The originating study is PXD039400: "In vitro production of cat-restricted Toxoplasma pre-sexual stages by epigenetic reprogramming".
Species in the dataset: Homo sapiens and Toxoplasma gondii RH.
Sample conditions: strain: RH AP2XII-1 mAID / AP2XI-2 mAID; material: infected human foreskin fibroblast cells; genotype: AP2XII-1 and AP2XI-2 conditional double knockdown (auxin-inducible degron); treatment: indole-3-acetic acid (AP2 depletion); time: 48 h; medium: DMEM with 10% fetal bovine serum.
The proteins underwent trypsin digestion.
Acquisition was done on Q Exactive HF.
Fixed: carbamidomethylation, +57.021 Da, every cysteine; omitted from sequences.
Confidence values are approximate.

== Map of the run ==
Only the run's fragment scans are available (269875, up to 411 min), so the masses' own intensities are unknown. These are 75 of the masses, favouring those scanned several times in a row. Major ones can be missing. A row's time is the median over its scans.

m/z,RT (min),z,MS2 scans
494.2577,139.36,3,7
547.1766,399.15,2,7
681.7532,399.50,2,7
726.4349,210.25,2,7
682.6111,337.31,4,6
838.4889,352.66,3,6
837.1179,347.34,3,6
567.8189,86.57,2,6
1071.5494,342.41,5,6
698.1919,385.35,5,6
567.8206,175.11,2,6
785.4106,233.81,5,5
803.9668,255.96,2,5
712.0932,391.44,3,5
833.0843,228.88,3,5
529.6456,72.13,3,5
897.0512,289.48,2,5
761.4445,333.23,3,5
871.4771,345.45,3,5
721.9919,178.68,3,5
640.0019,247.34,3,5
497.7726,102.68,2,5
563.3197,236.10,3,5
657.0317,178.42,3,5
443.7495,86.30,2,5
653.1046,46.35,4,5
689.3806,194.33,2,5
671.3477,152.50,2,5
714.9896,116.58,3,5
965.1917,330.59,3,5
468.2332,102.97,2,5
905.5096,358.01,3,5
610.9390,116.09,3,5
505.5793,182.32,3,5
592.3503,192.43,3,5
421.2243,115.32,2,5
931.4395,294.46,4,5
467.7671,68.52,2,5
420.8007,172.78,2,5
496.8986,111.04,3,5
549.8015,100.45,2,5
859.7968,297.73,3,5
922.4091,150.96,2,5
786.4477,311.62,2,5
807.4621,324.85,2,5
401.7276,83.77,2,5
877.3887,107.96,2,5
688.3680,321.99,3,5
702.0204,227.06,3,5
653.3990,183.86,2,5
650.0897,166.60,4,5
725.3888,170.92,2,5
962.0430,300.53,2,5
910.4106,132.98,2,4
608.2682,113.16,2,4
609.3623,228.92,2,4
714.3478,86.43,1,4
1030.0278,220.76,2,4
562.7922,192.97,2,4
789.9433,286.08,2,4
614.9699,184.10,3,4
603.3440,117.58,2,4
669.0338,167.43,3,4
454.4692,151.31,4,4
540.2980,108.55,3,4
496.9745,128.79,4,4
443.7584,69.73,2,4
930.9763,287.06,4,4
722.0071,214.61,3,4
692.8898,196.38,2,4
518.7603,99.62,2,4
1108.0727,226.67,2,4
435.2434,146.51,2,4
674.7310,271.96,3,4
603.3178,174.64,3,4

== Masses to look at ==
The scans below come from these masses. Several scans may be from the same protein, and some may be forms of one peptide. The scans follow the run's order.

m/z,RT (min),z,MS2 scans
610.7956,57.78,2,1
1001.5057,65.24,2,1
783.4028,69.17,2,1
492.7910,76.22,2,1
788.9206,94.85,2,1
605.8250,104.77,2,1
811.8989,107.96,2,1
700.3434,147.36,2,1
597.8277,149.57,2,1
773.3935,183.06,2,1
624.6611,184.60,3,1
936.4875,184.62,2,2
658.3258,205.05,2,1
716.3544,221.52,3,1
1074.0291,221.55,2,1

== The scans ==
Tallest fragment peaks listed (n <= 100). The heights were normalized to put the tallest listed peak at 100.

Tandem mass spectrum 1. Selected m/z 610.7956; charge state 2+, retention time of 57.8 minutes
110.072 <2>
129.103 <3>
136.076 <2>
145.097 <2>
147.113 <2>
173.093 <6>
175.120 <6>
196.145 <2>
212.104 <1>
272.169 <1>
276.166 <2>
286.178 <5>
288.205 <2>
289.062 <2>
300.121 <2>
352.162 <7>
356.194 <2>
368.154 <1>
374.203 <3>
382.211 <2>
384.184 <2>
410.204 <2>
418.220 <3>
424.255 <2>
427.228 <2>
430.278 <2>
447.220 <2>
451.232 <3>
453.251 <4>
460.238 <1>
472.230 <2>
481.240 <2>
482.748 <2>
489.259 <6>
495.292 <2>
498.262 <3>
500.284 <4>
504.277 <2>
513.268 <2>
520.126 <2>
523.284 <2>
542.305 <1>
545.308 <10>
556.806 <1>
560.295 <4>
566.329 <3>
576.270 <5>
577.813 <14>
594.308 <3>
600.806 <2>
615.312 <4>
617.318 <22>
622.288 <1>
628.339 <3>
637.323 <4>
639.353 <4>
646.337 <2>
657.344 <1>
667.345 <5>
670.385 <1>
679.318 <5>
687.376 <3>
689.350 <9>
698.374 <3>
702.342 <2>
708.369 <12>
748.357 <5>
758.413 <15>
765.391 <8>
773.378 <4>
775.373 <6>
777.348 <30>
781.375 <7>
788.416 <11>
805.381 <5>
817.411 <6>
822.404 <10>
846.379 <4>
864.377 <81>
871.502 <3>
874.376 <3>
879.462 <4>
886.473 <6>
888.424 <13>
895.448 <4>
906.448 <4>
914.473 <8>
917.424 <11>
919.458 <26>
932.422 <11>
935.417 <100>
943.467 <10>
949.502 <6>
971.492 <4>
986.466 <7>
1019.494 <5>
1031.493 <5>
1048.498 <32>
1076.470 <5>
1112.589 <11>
Matched peaks:
ion	m/z
a2	145.097
b2	173.093
y1	175.120
b3	286.178
y3	418.220
y4-NH3	472.230
y4	489.259
y5	560.295
y6	617.318
y7	777.348
y8	864.377
y9	935.417
y10	1048.498
Best hit: TALASCGAAGWR 99%
Source protein: Mitochondrial carrier domain-containing protein (BN1205_039580, B6KP76, Toxoplasma gondii)
Probable second peptide in the scan: M[+15.9949]DSIAAADAAIR, charge 2, m/z 610.80; its peaks: y2 288.205, y4 430.278, y5 545.308, y7 687.376, y8 758.413, y9 871.502

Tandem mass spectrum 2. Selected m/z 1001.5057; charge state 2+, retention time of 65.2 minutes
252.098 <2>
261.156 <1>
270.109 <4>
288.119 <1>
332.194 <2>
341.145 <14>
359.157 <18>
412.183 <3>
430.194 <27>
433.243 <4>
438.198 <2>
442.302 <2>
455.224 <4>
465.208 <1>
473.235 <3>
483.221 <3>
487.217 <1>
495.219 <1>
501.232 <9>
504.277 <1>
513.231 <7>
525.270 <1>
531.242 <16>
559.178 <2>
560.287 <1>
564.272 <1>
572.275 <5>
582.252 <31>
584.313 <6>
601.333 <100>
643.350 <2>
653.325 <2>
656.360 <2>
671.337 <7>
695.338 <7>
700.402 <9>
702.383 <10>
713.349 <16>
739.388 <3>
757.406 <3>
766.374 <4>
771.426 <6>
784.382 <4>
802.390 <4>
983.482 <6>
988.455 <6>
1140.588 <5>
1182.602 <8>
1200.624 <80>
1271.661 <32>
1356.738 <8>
Matched peaks:
ion	m/z
y2	261.156
b3-H2O	270.109
b3	288.119
y3	332.194
b4-H2O	341.145
b4	359.157
b5-H2O	412.183
b5	430.194
y4	433.243
int(PATAN)	455.224
int(PSSSAA)	501.232
y5	504.277
b6-H2O	513.231
b6	531.242
y6	601.333
y7	700.402
b8-H2O	713.349
b9-H2O	784.382
b9	802.390
y13	1200.624
y14	1271.661
Best hit: [+42.0106]-ASSAATSLAPSSSAAVPATANK 90%
Source protein: Mitochondrial carrier domain-containing protein (BN1205_039580, B6KP76, Toxoplasma gondii)

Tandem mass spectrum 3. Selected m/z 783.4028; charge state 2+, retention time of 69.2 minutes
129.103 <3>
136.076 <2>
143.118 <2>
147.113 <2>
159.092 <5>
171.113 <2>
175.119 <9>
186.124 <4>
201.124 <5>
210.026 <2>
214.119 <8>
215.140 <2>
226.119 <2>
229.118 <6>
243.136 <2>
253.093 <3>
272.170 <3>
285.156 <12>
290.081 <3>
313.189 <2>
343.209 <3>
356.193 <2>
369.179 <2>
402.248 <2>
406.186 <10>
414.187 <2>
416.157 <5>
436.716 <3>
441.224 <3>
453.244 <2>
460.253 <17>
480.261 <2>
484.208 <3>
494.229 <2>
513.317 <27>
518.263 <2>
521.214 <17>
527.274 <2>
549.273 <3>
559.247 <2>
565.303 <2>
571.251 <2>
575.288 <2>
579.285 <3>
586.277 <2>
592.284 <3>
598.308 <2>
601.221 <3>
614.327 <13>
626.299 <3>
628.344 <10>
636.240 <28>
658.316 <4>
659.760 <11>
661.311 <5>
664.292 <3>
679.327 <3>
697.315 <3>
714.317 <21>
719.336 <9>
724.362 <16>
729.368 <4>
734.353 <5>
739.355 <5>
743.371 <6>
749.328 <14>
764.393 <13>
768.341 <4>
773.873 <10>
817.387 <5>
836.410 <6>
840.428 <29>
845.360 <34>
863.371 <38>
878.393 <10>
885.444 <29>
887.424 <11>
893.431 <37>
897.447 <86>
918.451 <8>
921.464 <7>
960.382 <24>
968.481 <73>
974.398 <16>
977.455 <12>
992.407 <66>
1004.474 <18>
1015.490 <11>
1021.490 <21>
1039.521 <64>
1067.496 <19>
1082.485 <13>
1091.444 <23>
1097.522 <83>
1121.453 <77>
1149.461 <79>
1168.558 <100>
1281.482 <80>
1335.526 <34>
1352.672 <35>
Matched peaks:
ion	m/z
y1	175.119
a2	186.124
b2	214.119
int(AGP)	226.119
y2	272.170
b3	285.156
y3	343.209
y5	513.317
b5	527.274
y6	628.344
y7	743.371
y8	840.428
y9	897.447
y10	968.481
y11-H2O	1021.490
y11	1039.521
y12	1168.558
y14	1352.672
Best hit: NVAIEAAGPDDGLAPR 99%
Source protein: Uncharacterized protein (TGRH88_043550, A0A7J6K0G3, Toxoplasma gondii)
Probable second peptide in the scan: VEWGMDMGSEHER, charge 2, m/z 781.82; its peaks: b2 229.118, y3 441.224, y6 714.317, y7 845.360, y8 960.382

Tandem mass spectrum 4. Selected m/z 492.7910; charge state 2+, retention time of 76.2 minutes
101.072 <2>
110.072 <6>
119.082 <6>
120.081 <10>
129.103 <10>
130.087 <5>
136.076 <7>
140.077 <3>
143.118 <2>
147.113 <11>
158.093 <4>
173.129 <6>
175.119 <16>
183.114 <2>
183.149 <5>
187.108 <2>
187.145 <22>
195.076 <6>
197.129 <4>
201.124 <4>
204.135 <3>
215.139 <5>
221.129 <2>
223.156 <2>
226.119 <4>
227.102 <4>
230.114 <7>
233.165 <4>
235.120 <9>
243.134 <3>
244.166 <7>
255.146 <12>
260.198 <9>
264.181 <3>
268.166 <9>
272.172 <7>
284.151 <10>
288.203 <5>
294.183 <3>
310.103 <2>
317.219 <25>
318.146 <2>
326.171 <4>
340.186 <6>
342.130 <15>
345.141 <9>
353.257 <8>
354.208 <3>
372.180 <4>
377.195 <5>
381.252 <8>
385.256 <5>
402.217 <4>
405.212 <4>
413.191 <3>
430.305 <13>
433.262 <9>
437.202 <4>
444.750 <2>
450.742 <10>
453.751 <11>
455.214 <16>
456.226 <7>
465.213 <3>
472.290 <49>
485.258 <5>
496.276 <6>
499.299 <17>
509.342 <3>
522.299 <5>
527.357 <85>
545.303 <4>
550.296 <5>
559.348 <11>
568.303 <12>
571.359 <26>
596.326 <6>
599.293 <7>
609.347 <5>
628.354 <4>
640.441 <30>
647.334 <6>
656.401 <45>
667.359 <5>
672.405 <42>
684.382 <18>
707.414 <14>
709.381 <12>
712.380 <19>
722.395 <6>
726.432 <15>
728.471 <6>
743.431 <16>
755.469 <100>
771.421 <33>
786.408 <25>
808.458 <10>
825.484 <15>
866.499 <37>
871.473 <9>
Matched peaks:
ion	m/z
Imm-Q	101.072
y1-H2O	129.103
y1-NH3	130.087
y1	147.113
b2	230.114
y2	260.198
y5++	264.181
int(PIG)	268.166
y3	317.219
int(DLP)	326.171
b3	345.141
int(LPIG)	381.252
y4	430.305
y8-H2O++	433.262
y5	527.357
y6	640.441
y7	755.469
y8-NH3	866.499
Best hit: TQDLPIGIK 99%
Source protein: Mitochondrial carrier domain-containing protein (BN1205_039580, B6KP76, Toxoplasma gondii)

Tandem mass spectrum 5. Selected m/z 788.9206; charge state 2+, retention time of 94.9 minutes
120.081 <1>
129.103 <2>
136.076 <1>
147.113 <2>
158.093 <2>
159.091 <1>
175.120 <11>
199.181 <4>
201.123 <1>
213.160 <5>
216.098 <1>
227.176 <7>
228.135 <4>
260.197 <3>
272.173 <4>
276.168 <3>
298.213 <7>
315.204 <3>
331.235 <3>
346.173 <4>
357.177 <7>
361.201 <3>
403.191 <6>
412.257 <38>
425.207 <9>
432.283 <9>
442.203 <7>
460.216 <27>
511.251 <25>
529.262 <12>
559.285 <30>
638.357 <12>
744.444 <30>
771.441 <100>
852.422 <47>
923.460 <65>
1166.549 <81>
Matched peaks:
ion	m/z
Imm-Y	136.076
y1-NH3	158.093
y1	175.120
a2	199.181
b2	227.176
y2	272.173
b3	298.213
int(LNE)	357.177
int(LALN)	412.257
y8	852.422
y9	923.460
y11	1166.549
Best hit: LLALNEAGTSAYTPR 85%
Source protein: Uncharacterized protein (TGRH88_043550, A0A7J6K0G3, Toxoplasma gondii)

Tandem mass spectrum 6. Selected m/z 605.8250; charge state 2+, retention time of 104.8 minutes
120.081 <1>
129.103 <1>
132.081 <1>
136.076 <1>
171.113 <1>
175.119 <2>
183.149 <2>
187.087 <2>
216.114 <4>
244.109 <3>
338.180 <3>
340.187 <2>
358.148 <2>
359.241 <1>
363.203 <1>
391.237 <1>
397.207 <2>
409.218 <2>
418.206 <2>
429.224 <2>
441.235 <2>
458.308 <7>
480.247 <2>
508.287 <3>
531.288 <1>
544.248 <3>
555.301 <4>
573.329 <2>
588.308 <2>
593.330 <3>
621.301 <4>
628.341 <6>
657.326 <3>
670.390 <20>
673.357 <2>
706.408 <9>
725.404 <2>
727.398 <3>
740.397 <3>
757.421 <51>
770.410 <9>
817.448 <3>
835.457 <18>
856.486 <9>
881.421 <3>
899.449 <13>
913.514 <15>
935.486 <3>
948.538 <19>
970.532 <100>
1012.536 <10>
Matched peaks:
ion	m/z
y1-H2O	129.103
Imm-Y	136.076
a2	171.113
y3	397.207
b4	441.235
y4-CH4SO	480.247
y4	544.248
y9++	555.301
y5-CH4SO	593.330
y5	657.326
y6-CH4SO	706.408
y6	770.410
y7-CH4SO	835.457
y7	899.449
y8-CH4SO	948.538
y8	1012.536
Best hit: TPLEIIM[+15.9949]YSK 90%
Source protein: Mitochondrial carrier domain-containing protein (BN1205_039580, B6KP76, Toxoplasma gondii)

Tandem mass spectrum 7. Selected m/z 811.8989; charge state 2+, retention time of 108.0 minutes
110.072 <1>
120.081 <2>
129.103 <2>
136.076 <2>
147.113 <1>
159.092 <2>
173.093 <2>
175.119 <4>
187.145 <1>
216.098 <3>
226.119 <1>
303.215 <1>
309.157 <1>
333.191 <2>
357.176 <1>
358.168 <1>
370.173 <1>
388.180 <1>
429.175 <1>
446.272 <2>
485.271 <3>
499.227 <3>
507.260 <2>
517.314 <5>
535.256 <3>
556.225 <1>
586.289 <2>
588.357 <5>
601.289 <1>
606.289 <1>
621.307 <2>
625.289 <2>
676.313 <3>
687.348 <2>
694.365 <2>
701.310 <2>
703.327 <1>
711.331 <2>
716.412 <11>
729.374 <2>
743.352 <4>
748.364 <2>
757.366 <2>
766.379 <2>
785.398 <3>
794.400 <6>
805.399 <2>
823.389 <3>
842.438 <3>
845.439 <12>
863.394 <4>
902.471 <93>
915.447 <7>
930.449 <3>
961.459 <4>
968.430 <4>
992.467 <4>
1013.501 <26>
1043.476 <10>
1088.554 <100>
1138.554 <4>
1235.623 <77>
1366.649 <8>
Matched peaks:
ion	m/z
Imm-F	120.081
Imm-W	159.092
b2	173.093
y1	175.119
int(SQ)	216.098
y3	333.191
b4-H2O	370.173
b4	388.180
y4	446.272
a5	507.260
y5	517.314
b5	535.256
y6	588.357
b6-H2O	703.327
y7	716.412
y8	845.439
y9	902.471
y10	1088.554
y11	1235.623
Best hit: TASQFWGEQAALSAR 99%
Source protein: Uncharacterized protein (TGRH88_043550, A0A7J6K0G3, Toxoplasma gondii)

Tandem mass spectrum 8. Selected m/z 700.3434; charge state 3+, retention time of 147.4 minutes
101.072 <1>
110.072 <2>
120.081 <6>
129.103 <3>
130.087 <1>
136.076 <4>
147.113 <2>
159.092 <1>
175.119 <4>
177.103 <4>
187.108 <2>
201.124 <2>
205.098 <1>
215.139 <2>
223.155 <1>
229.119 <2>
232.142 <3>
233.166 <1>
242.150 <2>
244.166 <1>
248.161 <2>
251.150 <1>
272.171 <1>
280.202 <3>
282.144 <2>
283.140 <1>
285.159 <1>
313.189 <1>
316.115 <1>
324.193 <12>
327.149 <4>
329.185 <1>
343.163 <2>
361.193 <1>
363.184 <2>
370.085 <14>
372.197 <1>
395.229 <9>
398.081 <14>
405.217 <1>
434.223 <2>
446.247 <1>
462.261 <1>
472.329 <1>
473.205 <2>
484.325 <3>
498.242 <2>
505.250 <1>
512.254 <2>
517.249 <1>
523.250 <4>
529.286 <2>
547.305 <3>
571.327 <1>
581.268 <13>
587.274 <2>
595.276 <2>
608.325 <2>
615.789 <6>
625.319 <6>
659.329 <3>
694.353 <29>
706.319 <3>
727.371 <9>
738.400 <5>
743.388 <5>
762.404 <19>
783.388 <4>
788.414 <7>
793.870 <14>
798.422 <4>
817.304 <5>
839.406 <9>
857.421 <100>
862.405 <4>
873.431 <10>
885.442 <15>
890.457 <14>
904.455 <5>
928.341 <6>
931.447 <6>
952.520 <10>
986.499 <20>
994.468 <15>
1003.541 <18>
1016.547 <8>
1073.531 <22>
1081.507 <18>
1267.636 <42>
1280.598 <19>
Matched peaks:
ion	m/z
Imm-Q	101.072
Imm-H	110.072
Imm-Y	136.076
Imm-W	159.092
y1	175.119
y2	272.171
y5++	372.197
y8++	587.274
y9++	615.789
y5	743.388
y12++	793.870
y13++	862.405
Best hit: VYLHLQDGEWDWERPR 90%
Source protein: Uncharacterized protein (TGRH88_043550, A0A7J6K0G3, Toxoplasma gondii)

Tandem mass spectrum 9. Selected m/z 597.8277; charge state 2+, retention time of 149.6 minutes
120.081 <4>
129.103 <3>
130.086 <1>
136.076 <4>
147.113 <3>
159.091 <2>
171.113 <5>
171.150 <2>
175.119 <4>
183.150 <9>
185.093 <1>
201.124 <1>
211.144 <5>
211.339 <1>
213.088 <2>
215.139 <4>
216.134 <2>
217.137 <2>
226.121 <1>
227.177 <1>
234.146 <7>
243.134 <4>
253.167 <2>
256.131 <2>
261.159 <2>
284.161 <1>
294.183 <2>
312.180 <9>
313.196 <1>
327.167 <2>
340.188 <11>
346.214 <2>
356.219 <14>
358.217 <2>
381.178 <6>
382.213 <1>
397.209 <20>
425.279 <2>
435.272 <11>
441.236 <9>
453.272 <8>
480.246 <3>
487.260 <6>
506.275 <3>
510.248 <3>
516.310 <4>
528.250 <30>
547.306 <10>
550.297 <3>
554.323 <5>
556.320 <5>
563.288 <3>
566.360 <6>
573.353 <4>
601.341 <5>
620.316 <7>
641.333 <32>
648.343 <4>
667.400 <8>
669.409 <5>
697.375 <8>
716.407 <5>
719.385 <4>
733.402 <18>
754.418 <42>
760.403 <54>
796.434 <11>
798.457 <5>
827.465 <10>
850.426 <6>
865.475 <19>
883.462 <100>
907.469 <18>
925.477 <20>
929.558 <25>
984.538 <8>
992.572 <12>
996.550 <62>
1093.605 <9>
Relative to scan 6, the neutral mass is about 15.99 Da lighter. Recurring here: scan 6's b4 and y3. Moved by the same mass: scan 6's y4 to 528.250, y5 to 641.333, y6 to 754.418, y7 to 883.462, y8 to 996.550.
Matched peaks:
ion	m/z
y1-H2O	129.103
y1-NH3	130.086
Imm-Y	136.076
y1	147.113
a2	171.113
int(PL-CO)	183.150
int(PL)	211.144
int(LE-CO)	215.139
y2-H2O	216.134
int(II)	227.177
y2	234.146
int(LE)	243.134
b3-H2O	294.183
int(PLE)	340.188
int(LEI)	356.219
int(IIM)	358.217
y3	397.209
b4	441.236
int(PLEI)	453.272
int(EIIM)	487.260
y4-H2O	510.248
y4	528.250
y9++	547.306
b5	554.323
int(PLEII)	566.360
y5	641.333
b6	667.400
y6	754.418
b7	798.457
y7	883.462
y8	996.550
y9	1093.605
Best hit: TPLEIIMYSK 99%
Source protein: Mitochondrial carrier domain-containing protein (BN1205_039580, B6KP76, Toxoplasma gondii)
Probable second peptide in the scan: LREVFDFIR, charge 2, m/z 597.84; its peaks: y1 175.119, y3 435.272, y4 550.297, b6 760.403, y6 796.434, b7 907.469, y7 925.477

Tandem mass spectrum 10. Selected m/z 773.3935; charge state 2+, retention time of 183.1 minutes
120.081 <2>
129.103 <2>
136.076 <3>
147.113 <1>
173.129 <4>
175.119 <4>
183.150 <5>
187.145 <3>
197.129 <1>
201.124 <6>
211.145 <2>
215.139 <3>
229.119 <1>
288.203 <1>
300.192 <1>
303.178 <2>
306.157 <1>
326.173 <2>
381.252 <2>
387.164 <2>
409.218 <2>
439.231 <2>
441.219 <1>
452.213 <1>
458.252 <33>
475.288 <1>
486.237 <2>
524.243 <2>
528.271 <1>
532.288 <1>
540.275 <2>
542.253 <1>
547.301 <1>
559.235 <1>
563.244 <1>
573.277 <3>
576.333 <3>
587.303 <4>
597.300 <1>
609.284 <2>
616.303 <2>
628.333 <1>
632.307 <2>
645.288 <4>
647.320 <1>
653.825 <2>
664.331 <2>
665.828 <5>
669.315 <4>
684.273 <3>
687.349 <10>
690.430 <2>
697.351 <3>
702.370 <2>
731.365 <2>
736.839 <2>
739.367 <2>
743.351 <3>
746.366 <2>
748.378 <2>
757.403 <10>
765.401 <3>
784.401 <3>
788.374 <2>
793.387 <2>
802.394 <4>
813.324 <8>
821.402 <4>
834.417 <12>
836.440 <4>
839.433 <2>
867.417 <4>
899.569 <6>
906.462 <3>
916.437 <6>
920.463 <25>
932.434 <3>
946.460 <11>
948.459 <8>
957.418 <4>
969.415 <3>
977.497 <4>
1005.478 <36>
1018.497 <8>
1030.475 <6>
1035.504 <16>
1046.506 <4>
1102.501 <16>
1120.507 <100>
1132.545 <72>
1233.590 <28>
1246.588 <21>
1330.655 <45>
Matched peaks:
ion	m/z
Imm-Y	136.076
a2	173.129
y1	175.119
b2	201.124
b3	300.192
int(LDP)	326.173
y3	458.252
y4	573.277
b6-NH3	609.284
y11-H2O++	664.331
y6	757.403
y7	920.463
y9	1132.545
y10	1246.588
Best hit: SLVNPDYALDPWR 95%
Source protein: Uncharacterized protein (TGRH88_043550, A0A7J6K0G3, Toxoplasma gondii)
Probable second peptide in the scan: TIPIDGNFFTYTR, charge 2, m/z 772.89; its peaks: b2 215.139, y3 439.231, y4 540.275, y5 687.349, y6 834.417, y7 948.459, y8 1005.478, y9 1120.507, y10 1233.590

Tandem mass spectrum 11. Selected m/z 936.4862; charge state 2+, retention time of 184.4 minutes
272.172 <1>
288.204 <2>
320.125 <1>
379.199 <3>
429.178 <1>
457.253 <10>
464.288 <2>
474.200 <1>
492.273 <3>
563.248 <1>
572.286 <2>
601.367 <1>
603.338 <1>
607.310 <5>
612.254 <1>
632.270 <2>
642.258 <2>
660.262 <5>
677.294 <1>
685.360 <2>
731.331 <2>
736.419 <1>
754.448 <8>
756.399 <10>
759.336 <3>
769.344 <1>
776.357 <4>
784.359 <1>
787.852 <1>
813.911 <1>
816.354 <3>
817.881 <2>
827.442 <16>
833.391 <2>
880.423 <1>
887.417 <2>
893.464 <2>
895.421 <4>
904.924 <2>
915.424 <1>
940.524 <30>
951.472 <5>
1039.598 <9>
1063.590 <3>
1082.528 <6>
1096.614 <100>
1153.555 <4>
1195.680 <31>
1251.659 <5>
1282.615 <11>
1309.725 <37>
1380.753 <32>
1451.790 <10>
Matched peaks:
ion	m/z
y2	272.172
b3	320.125
y4	457.253
b5-H2O	474.200
b6	563.248
y5	572.286
b7-NH3	660.262
b7	677.294
y6	685.360
y7	756.399
b8-NH3	759.336
b8	776.357
b9-NH3	816.354
y8	827.442
b9	833.391
b10-NH3	915.424
y9	940.524
y10	1039.598
y11	1096.614
y12	1195.680
y13	1309.725
y14	1380.753
y15	1451.790
Best hit: FGDTAANVGVLAALDANPR 99%
Source protein: Mitochondrial carrier domain-containing protein (BN1205_039580, B6KP76, Toxoplasma gondii)

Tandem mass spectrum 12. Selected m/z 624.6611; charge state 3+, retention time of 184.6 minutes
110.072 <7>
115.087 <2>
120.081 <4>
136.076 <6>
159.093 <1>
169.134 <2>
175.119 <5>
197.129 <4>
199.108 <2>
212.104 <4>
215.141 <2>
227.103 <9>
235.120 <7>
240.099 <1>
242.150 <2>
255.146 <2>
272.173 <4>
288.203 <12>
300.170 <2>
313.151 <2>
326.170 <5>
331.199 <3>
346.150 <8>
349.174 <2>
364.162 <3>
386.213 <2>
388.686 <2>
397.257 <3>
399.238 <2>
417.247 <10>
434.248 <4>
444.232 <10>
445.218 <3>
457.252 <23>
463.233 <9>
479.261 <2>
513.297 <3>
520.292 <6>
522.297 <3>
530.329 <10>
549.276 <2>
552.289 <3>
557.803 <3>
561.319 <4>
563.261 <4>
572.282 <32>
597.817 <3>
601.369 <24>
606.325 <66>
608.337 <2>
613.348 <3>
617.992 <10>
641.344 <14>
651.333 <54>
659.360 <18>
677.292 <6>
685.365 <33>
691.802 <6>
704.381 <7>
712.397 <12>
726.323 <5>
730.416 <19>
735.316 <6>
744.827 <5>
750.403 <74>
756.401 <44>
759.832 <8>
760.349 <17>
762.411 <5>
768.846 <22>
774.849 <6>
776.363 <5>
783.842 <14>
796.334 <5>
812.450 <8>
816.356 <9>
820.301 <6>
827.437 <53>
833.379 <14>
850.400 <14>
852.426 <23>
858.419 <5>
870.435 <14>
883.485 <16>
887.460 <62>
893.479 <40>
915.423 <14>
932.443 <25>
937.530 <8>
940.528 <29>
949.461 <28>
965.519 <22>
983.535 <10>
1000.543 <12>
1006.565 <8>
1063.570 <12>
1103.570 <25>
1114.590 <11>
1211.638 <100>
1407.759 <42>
The same neutral mass as scan 11, at another charge and at about the same time. The peaks in common include that scan's b9, y2, y4, y5, y6, y7, y8 and y9.
Matched peaks:
ion	m/z
Imm-F	120.081
y1	175.119
y2-NH3	255.146
y2	272.173
y3	386.213
y4	457.252
y10++	520.292
y5	572.282
b7	677.292
y6	685.365
y7	756.401
b8	776.363
b9-NH3	816.356
y8	827.437
b9	833.379
b10-NH3	915.423
b10	932.443
y9	940.528
Best hit: FGDTAANVGVLAALDANPR 99%
Source protein: Mitochondrial carrier domain-containing protein (BN1205_039580, B6KP76, Toxoplasma gondii)
Probable second peptide in the scan: HPEVPVPNLHVMMTLR, charge 3, m/z 624.00; its peaks: b2 235.120, y2 288.203, b3 364.162, b4 463.233, y5 651.333, y6 750.403, y7 887.460, b9 983.535, y8 1000.543, y9 1114.590, y10 1211.638, y12 1407.759

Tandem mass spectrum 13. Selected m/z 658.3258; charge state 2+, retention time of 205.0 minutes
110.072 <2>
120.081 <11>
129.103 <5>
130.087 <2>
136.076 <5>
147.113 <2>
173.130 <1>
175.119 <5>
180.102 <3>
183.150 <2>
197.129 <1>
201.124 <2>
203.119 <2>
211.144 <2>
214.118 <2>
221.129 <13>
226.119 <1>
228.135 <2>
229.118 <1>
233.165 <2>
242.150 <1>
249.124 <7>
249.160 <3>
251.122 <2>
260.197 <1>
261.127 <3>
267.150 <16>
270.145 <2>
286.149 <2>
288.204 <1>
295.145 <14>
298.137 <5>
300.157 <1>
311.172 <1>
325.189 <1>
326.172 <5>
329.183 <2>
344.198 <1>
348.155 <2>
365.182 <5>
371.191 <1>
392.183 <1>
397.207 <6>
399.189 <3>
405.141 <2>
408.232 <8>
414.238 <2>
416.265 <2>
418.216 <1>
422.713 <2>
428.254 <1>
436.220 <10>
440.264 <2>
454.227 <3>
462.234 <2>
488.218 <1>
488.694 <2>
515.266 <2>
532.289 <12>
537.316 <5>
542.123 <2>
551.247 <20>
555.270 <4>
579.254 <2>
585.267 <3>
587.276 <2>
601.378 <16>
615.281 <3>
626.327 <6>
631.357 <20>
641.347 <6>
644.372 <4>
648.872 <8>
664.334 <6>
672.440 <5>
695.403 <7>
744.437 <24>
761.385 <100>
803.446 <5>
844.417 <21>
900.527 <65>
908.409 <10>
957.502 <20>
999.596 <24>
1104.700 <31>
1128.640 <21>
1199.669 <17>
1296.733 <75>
Matched peaks:
ion	m/z
Imm-F	120.081
y1-H2O	129.103
y1-NH3	130.087
y1	147.113
a2	267.150
b2	295.145
int(IDA)	300.157
int(PID)	326.172
y2-NH3	348.155
y2	365.182
int(PIDA)	397.207
int(DAW[+31.9898])	405.141
b3	408.232
y3	436.220
y4	551.247
b4	555.270
int(PIDAW[+31.9898])	615.281
parent-CH4SO++	626.327
y5	664.334
y6	761.385
y7-CH4SO	844.417
y8-CH4SO	957.502
Best hit: FFLM[+15.9949]PIDAW[+31.9898]K 90%
Source protein: Mitochondrial carrier domain-containing protein (BN1205_039580, B6KP76, Toxoplasma gondii)

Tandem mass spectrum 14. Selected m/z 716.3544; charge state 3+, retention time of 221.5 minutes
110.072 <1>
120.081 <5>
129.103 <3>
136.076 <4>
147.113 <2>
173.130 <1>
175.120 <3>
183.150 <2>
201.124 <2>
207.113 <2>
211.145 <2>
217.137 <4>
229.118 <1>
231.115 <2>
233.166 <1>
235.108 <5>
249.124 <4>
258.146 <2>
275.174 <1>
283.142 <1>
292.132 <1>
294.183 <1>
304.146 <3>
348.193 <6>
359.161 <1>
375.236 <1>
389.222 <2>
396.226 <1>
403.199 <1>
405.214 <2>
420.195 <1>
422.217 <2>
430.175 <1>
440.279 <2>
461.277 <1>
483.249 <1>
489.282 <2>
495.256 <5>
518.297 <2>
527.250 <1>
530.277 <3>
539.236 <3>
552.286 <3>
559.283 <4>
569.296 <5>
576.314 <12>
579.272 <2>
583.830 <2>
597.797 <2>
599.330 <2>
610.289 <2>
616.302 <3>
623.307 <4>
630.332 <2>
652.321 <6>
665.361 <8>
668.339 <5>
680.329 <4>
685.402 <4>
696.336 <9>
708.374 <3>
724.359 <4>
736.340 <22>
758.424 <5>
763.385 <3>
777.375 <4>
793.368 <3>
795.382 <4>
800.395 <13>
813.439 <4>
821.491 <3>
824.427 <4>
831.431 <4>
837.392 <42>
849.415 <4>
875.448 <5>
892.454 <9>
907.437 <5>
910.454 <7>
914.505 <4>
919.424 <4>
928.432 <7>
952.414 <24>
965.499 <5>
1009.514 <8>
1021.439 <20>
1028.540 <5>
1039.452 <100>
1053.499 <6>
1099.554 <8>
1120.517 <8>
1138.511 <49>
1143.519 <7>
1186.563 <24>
Matched peaks:
ion	m/z
Imm-F	120.081
Imm-Y	136.076
int(SI-CO)	173.130
y1	175.120
int(SI)	201.124
a2	207.113
b2	235.108
b3	348.193
y3	375.236
int(IGFA)	389.222
b4	461.277
y4	489.282
b5	518.297
y5-NH3	559.283
y5	576.314
y11-H2O++	610.289
b6	665.361
y6	736.340
y7	837.392
b9-H2O	892.454
b9	910.454
y8	952.414
y9-H2O	1021.439
y9	1039.452
y10-H2O	1120.517
y10	1138.511
Best hit: YALIGFASSVVSDTCSNSIR 99%
Source protein: Mitochondrial carrier domain-containing protein (BN1205_039580, B6KP76, Toxoplasma gondii)

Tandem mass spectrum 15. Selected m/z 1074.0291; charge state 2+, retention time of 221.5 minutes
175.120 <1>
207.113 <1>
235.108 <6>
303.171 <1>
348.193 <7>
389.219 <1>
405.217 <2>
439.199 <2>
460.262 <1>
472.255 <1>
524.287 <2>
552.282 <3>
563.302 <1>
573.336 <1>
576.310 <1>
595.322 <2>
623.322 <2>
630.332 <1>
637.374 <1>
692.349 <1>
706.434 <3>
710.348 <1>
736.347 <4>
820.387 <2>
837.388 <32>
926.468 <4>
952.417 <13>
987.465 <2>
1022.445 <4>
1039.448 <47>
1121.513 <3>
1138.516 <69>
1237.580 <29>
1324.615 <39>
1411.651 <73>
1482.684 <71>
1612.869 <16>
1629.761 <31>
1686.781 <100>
Same neutral mass as scan 14, at another charge and at about the same time. Recurring here: that scan's b3, y1, y5, y6, y7, y8, y9 and y10.
Matched peaks:
ion	m/z
y1	175.120
a2	207.113
b2	235.108
b3	348.193
int(IGFA)	389.219
y4-NH3	472.255
y5	576.310
y6	736.347
y7	837.388
y8	952.417
y9	1039.448
y10	1138.516
y11	1237.580
y12	1324.615
y13	1411.651
y14	1482.684
y15	1629.761
y16	1686.781
Best hit: YALIGFASSVVSDTCSNSIR 99%
Source protein: Mitochondrial carrier domain-containing protein (BN1205_039580, B6KP76, Toxoplasma gondii)

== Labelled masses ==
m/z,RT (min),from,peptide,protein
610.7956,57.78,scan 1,TALASCGAAGWR,Mitochondrial carrier domain-containing protein (B6KP76)
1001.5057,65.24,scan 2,[+42.0106]-ASSAATSLAPSSSAAVPATANK,Mitochondrial carrier domain-containing protein (B6KP76)
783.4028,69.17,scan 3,NVAIEAAGPDDGLAPR,Uncharacterized protein (A0A7J6K0G3)
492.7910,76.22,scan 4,TQDLPIGIK,Mitochondrial carrier domain-containing protein (B6KP76)
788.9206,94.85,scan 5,LLALNEAGTSAYTPR,Uncharacterized protein (A0A7J6K0G3)
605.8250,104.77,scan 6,TPLEIIM[+15.9949]YSK,Mitochondrial carrier domain-containing protein (B6KP76)
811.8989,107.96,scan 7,TASQFWGEQAALSAR,Uncharacterized protein (A0A7J6K0G3)
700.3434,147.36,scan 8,VYLHLQDGEWDWERPR,Uncharacterized protein (A0A7J6K0G3)
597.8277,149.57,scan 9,TPLEIIMYSK,Mitochondrial carrier domain-containing protein (B6KP76)
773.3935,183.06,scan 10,SLVNPDYALDPWR,Uncharacterized protein (A0A7J6K0G3)
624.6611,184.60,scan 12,FGDTAANVGVLAALDANPR,Mitochondrial carrier domain-containing protein (B6KP76)
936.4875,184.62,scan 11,FGDTAANVGVLAALDANPR,Mitochondrial carrier domain-containing protein (B6KP76)
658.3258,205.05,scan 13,FFLM[+15.9949]PIDAW[+31.9898]K,Mitochondrial carrier domain-containing protein (B6KP76)
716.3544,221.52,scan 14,YALIGFASSVVSDTCSNSIR,Mitochondrial carrier domain-containing protein (B6KP76)
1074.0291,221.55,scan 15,YALIGFASSVVSDTCSNSIR,Mitochondrial carrier domain-containing protein (B6KP76)

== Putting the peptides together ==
- Scans 1, 2, 4, 6, 9, 11, 12, 13, 14 and 15: 7 peptides of Mitochondrial carrier domain-containing protein (BN1205_039580, B6KP76, Toxoplasma gondii). These scans cover residues 2-23, 30-39, 109-158 and 226-245 of its 310 residues.
- Scans 3, 5, 7, 8 and 10: 5 peptides of Uncharacterized protein (TGRH88_043550, A0A7J6K0G3, Toxoplasma gondii). These scans cover residues 597-611, 647-659, 681-696, 974-988 and 1034-1049 of its 1588 residues.